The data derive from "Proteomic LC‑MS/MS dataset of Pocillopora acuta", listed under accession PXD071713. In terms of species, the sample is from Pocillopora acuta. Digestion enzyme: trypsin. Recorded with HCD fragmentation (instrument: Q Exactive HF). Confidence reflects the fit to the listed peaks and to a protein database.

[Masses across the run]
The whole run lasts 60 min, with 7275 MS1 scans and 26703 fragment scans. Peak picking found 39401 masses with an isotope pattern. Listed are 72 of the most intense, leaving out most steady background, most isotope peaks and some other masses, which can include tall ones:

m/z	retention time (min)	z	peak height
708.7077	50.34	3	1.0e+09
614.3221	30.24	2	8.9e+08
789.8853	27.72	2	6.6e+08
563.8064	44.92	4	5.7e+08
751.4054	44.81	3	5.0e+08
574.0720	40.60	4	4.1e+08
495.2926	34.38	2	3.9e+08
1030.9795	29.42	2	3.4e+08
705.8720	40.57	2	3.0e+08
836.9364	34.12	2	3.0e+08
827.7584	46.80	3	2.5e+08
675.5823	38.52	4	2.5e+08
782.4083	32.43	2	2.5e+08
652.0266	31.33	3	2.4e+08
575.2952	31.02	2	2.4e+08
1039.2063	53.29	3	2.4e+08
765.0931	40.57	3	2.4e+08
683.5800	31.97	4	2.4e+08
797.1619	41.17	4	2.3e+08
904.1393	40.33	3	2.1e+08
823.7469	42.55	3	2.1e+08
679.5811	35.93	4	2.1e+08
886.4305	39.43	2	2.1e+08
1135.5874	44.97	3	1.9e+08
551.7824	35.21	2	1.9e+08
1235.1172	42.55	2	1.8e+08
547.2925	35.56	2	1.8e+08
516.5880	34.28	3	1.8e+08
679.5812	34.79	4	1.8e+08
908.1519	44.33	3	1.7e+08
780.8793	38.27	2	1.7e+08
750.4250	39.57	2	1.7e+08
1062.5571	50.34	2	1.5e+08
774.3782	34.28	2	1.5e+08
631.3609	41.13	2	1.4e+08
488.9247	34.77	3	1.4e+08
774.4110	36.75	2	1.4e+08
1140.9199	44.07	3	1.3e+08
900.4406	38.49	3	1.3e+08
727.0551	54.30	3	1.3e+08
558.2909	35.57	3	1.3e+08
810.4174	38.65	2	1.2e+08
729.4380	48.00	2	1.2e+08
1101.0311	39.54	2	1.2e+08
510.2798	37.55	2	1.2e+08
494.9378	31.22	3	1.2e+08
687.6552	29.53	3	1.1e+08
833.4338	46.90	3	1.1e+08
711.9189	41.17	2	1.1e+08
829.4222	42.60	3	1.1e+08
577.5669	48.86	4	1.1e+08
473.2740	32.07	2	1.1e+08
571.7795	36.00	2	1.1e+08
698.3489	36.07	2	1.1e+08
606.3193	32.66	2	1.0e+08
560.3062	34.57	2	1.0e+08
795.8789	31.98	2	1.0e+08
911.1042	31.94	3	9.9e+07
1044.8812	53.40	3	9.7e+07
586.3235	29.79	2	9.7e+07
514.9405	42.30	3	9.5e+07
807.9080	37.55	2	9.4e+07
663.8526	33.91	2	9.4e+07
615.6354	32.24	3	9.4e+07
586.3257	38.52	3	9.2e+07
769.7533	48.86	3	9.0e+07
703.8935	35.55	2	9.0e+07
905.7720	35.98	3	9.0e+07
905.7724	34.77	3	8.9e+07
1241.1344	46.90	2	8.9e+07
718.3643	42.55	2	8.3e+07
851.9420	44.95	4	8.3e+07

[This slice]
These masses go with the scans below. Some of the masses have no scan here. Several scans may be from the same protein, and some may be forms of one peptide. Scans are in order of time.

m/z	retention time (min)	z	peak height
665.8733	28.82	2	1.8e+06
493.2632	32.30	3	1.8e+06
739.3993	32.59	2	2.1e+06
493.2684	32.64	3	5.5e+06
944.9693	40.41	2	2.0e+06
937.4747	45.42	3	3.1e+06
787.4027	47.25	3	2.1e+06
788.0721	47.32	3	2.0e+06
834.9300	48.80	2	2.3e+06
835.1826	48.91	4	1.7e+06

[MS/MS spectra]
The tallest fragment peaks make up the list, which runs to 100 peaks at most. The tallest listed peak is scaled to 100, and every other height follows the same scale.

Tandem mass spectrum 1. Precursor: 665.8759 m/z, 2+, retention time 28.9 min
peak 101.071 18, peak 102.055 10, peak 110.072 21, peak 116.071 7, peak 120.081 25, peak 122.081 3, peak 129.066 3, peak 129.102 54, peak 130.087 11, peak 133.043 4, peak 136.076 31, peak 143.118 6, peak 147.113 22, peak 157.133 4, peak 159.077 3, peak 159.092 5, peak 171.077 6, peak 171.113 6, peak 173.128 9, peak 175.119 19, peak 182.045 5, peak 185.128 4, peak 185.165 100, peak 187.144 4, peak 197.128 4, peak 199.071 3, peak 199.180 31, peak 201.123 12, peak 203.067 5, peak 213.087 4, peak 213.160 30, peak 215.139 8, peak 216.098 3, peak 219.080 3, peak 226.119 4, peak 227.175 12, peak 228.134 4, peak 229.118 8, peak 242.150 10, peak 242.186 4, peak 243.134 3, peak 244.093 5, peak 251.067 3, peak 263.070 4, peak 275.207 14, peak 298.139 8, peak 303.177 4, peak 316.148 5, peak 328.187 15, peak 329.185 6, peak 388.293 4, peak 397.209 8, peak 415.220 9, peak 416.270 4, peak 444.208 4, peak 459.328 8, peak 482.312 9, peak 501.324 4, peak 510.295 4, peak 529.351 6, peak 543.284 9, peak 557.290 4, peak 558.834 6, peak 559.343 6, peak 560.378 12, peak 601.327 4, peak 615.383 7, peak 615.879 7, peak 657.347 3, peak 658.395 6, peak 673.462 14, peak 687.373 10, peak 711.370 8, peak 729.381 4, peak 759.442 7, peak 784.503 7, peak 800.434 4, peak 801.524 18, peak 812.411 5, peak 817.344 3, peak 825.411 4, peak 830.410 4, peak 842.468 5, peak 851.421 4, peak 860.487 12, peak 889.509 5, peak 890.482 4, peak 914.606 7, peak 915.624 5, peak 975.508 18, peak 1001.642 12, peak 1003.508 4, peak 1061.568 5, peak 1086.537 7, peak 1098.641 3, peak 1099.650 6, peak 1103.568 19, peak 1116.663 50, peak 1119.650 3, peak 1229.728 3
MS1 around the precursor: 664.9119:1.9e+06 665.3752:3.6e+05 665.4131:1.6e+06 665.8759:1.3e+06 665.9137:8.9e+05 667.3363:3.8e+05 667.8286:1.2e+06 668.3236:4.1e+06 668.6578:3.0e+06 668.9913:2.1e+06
Rank 1: IIQDTTELLQR as its M+1 isotope
ID confidence: 99%
Alternatives: -
Protein: Serine/threonine-protein phosphatase (pdam_00017785, A0A3M6UNL7, Pocillopora damicornis)
What each peak is:
- 101.071: immonium Q
- 102.055: immonium E
- 175.119: y1
- 199.180: a2
- 227.175: b2
- 303.177: y2
- 529.351: y4
- 543.284: y9-H2O++
- 658.395: y5
- 759.442: y6
- 842.468: y7-H2O
- 860.487: y7
- 975.508: y8
- 1086.537: y9-NH3
- 1103.568: y9

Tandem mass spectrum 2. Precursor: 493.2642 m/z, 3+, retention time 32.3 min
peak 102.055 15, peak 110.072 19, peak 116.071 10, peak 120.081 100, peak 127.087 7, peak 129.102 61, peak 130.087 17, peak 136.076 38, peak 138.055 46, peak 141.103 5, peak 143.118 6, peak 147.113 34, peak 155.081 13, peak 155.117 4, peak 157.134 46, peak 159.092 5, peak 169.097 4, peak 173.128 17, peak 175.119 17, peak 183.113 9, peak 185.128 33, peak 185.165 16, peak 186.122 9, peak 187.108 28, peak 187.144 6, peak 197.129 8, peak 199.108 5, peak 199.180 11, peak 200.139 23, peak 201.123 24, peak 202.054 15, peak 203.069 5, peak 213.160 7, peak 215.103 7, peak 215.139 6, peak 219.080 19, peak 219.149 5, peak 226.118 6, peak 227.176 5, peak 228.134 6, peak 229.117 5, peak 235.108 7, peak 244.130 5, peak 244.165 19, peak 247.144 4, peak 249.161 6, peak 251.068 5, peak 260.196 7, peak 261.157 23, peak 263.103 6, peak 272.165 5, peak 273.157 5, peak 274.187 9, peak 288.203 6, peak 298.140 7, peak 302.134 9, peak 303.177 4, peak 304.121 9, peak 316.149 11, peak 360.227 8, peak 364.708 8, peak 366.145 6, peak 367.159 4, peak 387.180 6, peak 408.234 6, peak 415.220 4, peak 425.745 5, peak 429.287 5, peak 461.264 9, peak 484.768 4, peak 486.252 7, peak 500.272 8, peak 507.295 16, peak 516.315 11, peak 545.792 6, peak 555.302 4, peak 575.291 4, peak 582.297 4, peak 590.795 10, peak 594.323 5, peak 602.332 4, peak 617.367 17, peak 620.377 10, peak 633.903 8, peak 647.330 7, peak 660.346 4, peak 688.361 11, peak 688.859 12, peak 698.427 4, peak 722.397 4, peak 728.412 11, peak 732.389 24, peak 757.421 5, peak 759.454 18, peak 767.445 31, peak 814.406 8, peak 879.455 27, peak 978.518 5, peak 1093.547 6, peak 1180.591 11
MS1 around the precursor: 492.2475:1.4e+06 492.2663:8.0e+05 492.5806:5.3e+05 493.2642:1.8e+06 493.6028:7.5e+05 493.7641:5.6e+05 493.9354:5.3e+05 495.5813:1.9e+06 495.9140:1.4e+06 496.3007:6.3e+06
Rank 1: LAISDVFDTSGKPK
ID confidence: 90%
Alternatives: -
Protein: Serine/threonine-protein phosphatase (pdam_00017785, A0A3M6UNL7, Pocillopora damicornis)
What each peak is:
- 120.081: immonium F
- 129.102: y1-H2O
- 130.087: y1-NH3
- 147.113: y1
- 157.134: a2
- 185.128: b2
- 244.165: y2
- 273.157: internal SGK
- 298.140: internal ISD-H2O
- 302.134: internal SDV
- 316.149: internal ISD
- 415.220: internal ISDV
- 429.287: y4
- 500.272: b5
- 516.315: y5
- 590.795: y11++
- 617.367: y6
- 647.330: y12++
- 732.389: y7
- 879.455: y8
- 978.518: y9
- 1093.547: y10
- 1180.591: y11

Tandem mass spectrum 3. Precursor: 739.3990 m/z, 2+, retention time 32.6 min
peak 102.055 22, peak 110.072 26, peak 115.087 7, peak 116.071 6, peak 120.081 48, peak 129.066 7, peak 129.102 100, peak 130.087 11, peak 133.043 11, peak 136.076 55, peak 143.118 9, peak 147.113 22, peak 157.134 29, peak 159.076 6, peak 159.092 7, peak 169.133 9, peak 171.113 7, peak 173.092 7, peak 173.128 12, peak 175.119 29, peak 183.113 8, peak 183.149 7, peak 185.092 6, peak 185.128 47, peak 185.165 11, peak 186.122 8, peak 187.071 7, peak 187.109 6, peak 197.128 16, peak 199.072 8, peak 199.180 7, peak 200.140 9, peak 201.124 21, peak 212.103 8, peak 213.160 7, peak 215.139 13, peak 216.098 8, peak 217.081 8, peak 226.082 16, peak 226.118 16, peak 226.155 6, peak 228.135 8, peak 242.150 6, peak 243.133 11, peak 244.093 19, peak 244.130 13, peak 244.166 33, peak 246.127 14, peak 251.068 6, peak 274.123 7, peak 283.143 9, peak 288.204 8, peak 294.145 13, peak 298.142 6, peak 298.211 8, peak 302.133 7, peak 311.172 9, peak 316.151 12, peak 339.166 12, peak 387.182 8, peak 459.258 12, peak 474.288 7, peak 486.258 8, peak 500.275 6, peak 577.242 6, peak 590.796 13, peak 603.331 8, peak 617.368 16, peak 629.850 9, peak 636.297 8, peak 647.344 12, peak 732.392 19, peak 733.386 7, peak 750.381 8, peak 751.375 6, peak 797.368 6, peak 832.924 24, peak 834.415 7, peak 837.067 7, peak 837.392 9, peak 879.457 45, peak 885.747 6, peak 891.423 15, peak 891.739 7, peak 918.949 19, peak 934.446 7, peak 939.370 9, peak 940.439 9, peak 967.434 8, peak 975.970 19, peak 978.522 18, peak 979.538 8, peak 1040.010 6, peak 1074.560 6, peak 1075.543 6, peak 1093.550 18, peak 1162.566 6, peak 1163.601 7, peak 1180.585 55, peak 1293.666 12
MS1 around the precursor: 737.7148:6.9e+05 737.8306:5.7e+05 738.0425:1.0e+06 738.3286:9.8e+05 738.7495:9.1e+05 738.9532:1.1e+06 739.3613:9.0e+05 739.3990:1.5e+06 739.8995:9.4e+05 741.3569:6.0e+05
Same neutral mass as scan 2, in a different charge state and at about the same time. The peaks in common include that scan's y6, y7, y8, y9, y10, y11, y11++ and y12++.
Rank 1: LAISDVFDTSGKPK
ID confidence: 99%
Alternatives: -
Protein: Serine/threonine-protein phosphatase (pdam_00017785, A0A3M6UNL7, Pocillopora damicornis)
What each peak is:
- 120.081: immonium F
- 129.102: y1-H2O
- 130.087: y1-NH3
- 147.113: y1
- 157.134: a2
- 185.128: b2
- 226.155: y2-H2O
- 244.166: y2
- 298.142: internal ISD-H2O
- 298.211: b3
- 302.133: internal SDV
- 316.151: internal ISD
- 500.275: b5
- 590.796: y11++
- 617.368: y6
- 647.344: y12++
- 732.392: y7
- 879.457: y8
- 978.522: y9
- 1075.543: y10-H2O
- 1093.550: y10
- 1162.566: y11-H2O
- 1180.585: y11
- 1293.666: y12

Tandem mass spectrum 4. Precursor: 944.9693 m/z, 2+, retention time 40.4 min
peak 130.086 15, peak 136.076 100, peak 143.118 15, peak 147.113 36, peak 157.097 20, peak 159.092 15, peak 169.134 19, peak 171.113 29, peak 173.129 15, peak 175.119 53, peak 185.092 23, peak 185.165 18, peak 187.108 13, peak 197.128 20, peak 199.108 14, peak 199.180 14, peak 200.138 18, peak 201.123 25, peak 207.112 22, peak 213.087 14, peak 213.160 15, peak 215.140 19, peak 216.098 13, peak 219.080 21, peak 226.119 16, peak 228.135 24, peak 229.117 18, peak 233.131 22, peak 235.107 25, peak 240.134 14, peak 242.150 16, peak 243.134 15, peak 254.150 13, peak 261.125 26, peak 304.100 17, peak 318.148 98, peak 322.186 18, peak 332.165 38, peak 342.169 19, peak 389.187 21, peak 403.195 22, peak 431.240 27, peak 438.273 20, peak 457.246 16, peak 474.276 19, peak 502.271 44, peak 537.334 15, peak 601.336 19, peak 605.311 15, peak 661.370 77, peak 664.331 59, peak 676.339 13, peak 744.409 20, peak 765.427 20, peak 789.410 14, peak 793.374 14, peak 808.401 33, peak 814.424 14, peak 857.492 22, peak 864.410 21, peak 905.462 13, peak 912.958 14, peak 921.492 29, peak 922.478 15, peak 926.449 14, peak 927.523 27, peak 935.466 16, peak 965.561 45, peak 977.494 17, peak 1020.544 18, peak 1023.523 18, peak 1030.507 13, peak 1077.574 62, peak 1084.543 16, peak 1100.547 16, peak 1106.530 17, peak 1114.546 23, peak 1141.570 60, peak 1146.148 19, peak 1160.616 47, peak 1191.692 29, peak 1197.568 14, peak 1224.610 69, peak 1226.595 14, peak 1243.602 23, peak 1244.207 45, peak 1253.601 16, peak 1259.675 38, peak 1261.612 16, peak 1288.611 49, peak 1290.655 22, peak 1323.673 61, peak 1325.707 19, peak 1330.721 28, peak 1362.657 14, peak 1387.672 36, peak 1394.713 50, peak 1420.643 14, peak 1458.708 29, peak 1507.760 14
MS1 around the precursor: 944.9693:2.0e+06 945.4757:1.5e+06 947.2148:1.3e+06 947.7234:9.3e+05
Rank 1: M[Oxidation]ALYLGM[Oxidation]GAVALNETFR
ID confidence: 80%
Alternatives: -
Protein: Phosphatidylserine synthase (pdam_00002966, A0A3M6U7I1, Pocillopora damicornis), if the peptide is right
What each peak is:
- 136.076: immonium Y
- 175.119: y1
- 219.080: b2
- 322.186: y2
- 332.165: b3
- 502.271: y9-NH3++
- 601.336: b6-CH4SO
- 1020.544: y9
- 1077.574: y10
- 1224.610: y11
- 1330.721: y13-CH4SO
- 1394.713: y13

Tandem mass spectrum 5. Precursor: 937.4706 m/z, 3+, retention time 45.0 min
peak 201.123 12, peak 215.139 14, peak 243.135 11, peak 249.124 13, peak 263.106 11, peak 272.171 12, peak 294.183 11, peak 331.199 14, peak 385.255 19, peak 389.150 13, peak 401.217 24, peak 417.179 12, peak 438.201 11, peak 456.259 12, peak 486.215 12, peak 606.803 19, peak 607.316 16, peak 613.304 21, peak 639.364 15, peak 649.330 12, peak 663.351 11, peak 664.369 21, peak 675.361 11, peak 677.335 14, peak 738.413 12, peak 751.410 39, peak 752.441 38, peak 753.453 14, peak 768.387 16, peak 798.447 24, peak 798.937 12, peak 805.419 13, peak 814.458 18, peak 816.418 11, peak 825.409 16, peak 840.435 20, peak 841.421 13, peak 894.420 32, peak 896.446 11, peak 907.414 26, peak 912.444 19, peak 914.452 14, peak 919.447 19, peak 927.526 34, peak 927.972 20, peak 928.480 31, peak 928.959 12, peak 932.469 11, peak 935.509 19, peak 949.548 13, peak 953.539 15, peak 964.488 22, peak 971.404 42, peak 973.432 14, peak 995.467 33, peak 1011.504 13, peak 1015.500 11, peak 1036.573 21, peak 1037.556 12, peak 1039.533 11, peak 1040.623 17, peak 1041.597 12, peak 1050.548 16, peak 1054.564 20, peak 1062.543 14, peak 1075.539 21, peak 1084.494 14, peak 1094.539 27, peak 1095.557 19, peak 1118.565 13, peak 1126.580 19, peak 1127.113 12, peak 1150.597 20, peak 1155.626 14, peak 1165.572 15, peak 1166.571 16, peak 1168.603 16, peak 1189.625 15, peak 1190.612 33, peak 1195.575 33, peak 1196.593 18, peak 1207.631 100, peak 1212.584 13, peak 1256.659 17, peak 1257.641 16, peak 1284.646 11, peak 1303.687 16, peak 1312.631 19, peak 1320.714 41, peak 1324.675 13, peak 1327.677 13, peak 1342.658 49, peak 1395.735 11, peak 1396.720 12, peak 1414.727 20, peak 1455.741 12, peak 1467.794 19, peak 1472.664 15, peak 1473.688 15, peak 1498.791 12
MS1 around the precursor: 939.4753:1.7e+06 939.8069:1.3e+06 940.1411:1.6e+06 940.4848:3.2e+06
Rank 1: VLHAAFIPFGDITDVQIPM[Oxidation]DYSSQK as its M+2 isotope
ID confidence: 60%
Alternatives: -
Protein: Peptidyl-prolyl cis-trans isomerase E (pdam_00000833, A0A3M6TVF7, Pocillopora damicornis), if the peptide is right
What each peak is:
- 486.215: y8++
- 639.364: b6
- 752.441: b7
- 798.937: b15++
- 907.414: y8-CH4SO
- 971.404: y8
- 1084.494: y9
- 1150.597: b11-H2O
- 1168.603: b11

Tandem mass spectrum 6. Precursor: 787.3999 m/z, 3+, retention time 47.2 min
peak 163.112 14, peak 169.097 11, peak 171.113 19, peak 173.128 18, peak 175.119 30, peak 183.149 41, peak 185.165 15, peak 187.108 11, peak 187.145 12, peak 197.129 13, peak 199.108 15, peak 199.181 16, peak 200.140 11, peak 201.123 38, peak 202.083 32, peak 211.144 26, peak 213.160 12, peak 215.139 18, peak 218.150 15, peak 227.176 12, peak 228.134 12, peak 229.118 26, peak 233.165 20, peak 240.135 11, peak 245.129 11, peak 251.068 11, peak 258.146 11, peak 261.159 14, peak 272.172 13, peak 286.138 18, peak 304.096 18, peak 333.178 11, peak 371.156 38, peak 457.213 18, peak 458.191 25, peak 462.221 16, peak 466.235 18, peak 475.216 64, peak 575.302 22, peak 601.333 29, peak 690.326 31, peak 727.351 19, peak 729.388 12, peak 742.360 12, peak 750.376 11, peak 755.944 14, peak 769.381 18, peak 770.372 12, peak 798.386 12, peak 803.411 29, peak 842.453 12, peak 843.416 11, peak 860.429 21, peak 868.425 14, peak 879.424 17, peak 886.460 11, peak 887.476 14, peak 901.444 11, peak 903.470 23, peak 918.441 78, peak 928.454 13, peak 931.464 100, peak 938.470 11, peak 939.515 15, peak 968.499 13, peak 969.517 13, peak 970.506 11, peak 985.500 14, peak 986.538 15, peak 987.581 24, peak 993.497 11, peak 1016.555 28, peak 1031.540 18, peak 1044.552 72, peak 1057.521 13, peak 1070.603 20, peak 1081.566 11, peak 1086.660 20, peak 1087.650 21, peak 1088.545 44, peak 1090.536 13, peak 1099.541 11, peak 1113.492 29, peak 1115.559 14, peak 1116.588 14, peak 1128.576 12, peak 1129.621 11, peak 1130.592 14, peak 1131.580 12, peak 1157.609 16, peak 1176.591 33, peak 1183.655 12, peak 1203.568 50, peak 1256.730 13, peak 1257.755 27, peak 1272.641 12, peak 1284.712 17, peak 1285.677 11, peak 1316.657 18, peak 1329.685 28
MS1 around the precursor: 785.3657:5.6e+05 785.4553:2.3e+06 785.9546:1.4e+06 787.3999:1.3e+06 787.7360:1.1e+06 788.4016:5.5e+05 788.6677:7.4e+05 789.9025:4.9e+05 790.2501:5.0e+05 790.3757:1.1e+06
Rank 1: SDIRPFGSAILDGIDLDIEDAK
ID confidence: 90%
Alternatives: -
Protein: chitinase (pdam_00009316, A0A3M6ULX5, Pocillopora damicornis)
What each peak is:
- 200.140: y2-H2O
- 201.123: y2-NH3
- 218.150: y2
- 286.138: internal LDG
- 333.178: y3
- 462.221: y4
- 466.235: b9++
- 575.302: y5
- 690.326: y6
- 803.411: y7
- 843.416: b8-NH3
- 860.429: b8
- 903.470: a9
- 918.441: y8
- 931.464: b9
- 1016.555: a10
- 1031.540: y9
- 1044.552: b10
- 1088.545: y10
- 1128.576: y21-NH3++
- 1157.609: b11
- 1203.568: y11
- 1272.641: b12
- 1316.657: y12
- 1329.685: b13

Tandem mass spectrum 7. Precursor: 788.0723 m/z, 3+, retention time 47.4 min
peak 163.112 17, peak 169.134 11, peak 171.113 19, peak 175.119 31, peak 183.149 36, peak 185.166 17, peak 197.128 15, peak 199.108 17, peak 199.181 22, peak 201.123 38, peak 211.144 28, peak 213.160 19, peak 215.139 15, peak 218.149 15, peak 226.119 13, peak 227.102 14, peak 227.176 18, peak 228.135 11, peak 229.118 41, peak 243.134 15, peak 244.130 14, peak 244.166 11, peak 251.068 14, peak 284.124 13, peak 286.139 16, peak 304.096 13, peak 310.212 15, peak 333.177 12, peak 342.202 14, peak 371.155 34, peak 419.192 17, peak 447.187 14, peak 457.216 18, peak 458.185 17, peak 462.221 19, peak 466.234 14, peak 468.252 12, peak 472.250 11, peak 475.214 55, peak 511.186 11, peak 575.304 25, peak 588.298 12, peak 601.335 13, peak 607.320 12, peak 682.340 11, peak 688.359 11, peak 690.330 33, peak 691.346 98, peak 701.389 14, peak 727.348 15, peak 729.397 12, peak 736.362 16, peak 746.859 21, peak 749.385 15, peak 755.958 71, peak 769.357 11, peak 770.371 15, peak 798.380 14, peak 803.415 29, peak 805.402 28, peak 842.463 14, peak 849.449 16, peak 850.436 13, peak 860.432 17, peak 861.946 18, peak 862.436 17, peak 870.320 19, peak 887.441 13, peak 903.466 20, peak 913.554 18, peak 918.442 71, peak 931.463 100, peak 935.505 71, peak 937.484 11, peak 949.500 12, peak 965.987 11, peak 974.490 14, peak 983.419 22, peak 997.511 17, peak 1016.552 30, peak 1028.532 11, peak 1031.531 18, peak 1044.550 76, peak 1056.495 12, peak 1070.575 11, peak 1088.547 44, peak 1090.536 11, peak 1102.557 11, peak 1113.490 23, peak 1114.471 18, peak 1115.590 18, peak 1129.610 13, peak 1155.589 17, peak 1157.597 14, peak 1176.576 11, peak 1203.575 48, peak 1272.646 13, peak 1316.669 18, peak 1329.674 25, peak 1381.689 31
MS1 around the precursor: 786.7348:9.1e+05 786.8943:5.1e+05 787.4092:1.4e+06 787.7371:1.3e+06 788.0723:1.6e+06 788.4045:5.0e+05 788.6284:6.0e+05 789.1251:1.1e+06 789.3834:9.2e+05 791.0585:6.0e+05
Rank 1: SDIRPFGSAILDGIDLDIEDAK as its M+2 isotope
ID confidence: 99%
Alternatives: -
Protein: chitinase (pdam_00009316, A0A3M6ULX5, Pocillopora damicornis)
What each peak is:
- 201.123: y2-NH3
- 218.149: y2
- 286.139: internal LDG
- 333.177: y3
- 342.202: internal ILD
- 462.221: y4
- 466.234: b9++
- 472.250: b4
- 575.304: y5
- 690.330: y6
- 803.415: y7
- 860.432: b8
- 887.441: y17-H2O++
- 903.466: a9
- 918.442: y8
- 931.463: b9
- 1016.552: a10
- 1031.531: y9
- 1044.550: b10
- 1070.575: y20-H2O++
- 1088.547: y10
- 1203.575: y11
- 1272.646: b12
- 1316.669: y12
- 1329.674: b13

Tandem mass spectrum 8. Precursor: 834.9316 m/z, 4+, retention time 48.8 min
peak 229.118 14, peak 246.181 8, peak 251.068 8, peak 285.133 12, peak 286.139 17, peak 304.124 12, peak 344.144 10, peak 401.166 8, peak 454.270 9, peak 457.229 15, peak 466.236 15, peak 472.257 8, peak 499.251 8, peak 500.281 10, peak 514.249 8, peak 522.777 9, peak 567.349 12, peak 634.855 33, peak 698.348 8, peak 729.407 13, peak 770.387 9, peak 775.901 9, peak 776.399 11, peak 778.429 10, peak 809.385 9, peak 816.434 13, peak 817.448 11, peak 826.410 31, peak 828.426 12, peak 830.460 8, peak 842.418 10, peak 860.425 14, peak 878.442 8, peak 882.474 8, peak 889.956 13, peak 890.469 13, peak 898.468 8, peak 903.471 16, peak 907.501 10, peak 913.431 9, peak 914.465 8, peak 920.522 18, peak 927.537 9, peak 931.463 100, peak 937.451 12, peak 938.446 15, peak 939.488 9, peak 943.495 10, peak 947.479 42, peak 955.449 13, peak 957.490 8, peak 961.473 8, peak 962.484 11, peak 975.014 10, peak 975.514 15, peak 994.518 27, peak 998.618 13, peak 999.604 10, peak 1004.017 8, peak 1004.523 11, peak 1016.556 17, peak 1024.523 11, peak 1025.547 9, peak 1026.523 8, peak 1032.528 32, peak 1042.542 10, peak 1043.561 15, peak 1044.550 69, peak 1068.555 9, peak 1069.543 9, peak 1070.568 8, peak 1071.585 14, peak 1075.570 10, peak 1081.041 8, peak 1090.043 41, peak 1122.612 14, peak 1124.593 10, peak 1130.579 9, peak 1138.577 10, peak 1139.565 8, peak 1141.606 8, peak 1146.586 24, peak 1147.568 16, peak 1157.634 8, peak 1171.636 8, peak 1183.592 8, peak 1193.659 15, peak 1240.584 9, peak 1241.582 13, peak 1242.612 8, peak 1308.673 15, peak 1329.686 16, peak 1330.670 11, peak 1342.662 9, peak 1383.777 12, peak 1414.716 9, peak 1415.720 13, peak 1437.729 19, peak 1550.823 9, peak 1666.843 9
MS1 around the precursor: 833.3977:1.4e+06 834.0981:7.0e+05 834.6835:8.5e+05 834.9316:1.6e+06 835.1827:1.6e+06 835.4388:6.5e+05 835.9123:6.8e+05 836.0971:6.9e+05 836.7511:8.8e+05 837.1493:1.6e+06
Rank 1: SDIRPFGSAILDGIDLDIEDAKSEGYAQLVK as its M+1 isotope
ID confidence: 99%
Alternatives: -
Protein: chitinase (pdam_00009316, A0A3M6ULX5, Pocillopora damicornis)
What each peak is:
- 229.118: internal DI
- 246.181: y2
- 286.139: internal LDG
- 344.144: internal DLD
- 401.166: internal DGID
- 457.229: b9-H2O++
- 466.236: b9++
- 472.257: b4
- 522.777: b10++
- 770.387: b15-H2O++
- 775.901: y14++
- 776.399: y14++ isotope
- 842.418: b8-H2O
- 860.425: b8
- 889.956: y16++
- 890.469: y8-NH3
- 903.471: a9
- 907.501: y8
- 931.463: b9
- 947.479: y17++
- 994.518: y9
- 1004.017: y18++
- 1004.523: y18++ isotope
- 1016.556: a10
- 1026.523: b10-H2O
- 1032.528: y19++
- 1044.550: b10
- 1081.041: y20-H2O++
- 1090.043: y20++
- 1122.612: y10
- 1146.586: y21++
- 1157.634: b11
- 1193.659: y11
- 1308.673: y12
- 1329.686: b13
- 1437.729: y13
- 1550.823: y14

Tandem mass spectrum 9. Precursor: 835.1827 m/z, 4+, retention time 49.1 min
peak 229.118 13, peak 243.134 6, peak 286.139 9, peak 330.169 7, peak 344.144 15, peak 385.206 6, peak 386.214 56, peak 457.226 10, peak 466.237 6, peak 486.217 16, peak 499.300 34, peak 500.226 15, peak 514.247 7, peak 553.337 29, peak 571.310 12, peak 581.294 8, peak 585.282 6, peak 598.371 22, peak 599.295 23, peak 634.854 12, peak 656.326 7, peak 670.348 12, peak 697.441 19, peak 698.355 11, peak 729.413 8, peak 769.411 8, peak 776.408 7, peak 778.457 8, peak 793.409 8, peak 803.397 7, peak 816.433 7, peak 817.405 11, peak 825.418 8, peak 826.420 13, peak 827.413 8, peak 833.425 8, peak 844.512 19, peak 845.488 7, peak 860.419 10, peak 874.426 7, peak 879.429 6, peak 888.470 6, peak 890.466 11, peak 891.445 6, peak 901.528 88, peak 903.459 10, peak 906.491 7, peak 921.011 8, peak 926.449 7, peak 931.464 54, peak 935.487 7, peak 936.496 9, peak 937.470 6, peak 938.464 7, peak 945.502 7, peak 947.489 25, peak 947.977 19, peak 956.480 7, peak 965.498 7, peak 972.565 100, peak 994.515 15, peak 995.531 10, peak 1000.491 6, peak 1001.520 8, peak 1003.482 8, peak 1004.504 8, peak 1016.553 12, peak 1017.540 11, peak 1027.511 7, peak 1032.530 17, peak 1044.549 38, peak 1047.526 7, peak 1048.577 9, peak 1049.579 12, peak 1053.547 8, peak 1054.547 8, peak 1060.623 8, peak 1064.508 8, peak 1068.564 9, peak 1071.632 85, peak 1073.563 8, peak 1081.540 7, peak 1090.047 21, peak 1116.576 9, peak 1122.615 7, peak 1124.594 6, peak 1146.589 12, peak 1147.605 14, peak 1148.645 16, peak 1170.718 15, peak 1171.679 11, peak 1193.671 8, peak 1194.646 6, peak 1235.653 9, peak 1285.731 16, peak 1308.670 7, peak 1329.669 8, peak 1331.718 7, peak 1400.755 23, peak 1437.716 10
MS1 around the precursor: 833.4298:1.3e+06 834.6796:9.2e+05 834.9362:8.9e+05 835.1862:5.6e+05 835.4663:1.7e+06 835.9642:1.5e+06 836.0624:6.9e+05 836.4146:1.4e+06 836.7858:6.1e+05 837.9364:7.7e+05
Rank 1: SDIRPFGSAILDGIDLDIEDAKSEGYAQLVK as its M+2 isotope
ID confidence: 90%
Alternatives: -
Protein: chitinase (pdam_00009316, A0A3M6ULX5, Pocillopora damicornis)
What each peak is:
- 286.139: internal LDG
- 344.144: internal DLD
- 457.226: b9-H2O++
- 466.237: b9++
- 656.326: b13-H2O++
- 698.355: b6-H2O
- 778.457: y7
- 827.413: b16-NH3++
- 833.425: y15++
- 860.419: b8
- 890.466: y8-NH3
- 931.464: b9
- 938.464: y17-H2O++
- 947.489: y17++
- 994.515: y9
- 1016.553: a10
- 1027.511: b10-NH3
- 1032.530: y19++
- 1044.549: b10
- 1081.540: y20-NH3++
- 1090.047: y20++
- 1122.615: y10
- 1146.589: y21++
- 1193.671: y11
- 1308.670: y12
- 1329.669: b13
- 1437.716: y13

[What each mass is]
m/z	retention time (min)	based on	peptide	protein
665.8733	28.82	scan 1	IIQDTTELLQR as its M+1 isotope	Serine/threonine-protein phosphatase (A0A3M6UNL7)
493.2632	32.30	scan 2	LAISDVFDTSGKPK	Serine/threonine-protein phosphatase (A0A3M6UNL7)
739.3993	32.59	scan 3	LAISDVFDTSGKPK	Serine/threonine-protein phosphatase (A0A3M6UNL7)
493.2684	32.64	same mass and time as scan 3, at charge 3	LAISDVFDTSGKPK	Serine/threonine-protein phosphatase (A0A3M6UNL7)
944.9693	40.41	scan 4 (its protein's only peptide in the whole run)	M[Oxidation]ALYLGM[Oxidation]GAVALNETFR (uncertain)	Phosphatidylserine synthase (A0A3M6U7I1), if the peptide is right (rests on one peptide)
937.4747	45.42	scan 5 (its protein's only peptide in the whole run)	VLHAAFIPFGDITDVQIPM[Oxidation]DYSSQK as its M+2 isotope (uncertain)	Peptidyl-prolyl cis-trans isomerase E (A0A3M6TVF7), if the peptide is right (rests on one peptide)
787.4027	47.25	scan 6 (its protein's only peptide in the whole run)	SDIRPFGSAILDGIDLDIEDAK	chitinase (A0A3M6ULX5) (rests on one peptide)
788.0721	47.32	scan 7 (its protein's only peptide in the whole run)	SDIRPFGSAILDGIDLDIEDAK as its M+2 isotope	chitinase (A0A3M6ULX5) (rests on one peptide)
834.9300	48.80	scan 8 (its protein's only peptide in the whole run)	SDIRPFGSAILDGIDLDIEDAKSEGYAQLVK as its M+1 isotope	chitinase (A0A3M6ULX5) (rests on one peptide)
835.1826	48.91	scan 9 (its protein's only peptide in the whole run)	SDIRPFGSAILDGIDLDIEDAKSEGYAQLVK as its M+2 isotope	chitinase (A0A3M6ULX5) (rests on one peptide)

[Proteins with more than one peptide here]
- Scans 1, 2 and 3: 2 peptides of Serine/threonine-protein phosphatase (pdam_00017785, A0A3M6UNL7, Pocillopora damicornis). These scans cover residues 26-39 and 61-71 of its 484 residues.
- Scans 6, 7, 8 and 9: 2 peptides of chitinase (pdam_00009316, A0A3M6ULX5, Pocillopora damicornis). These scans cover residues 279-309 of its 641 residues.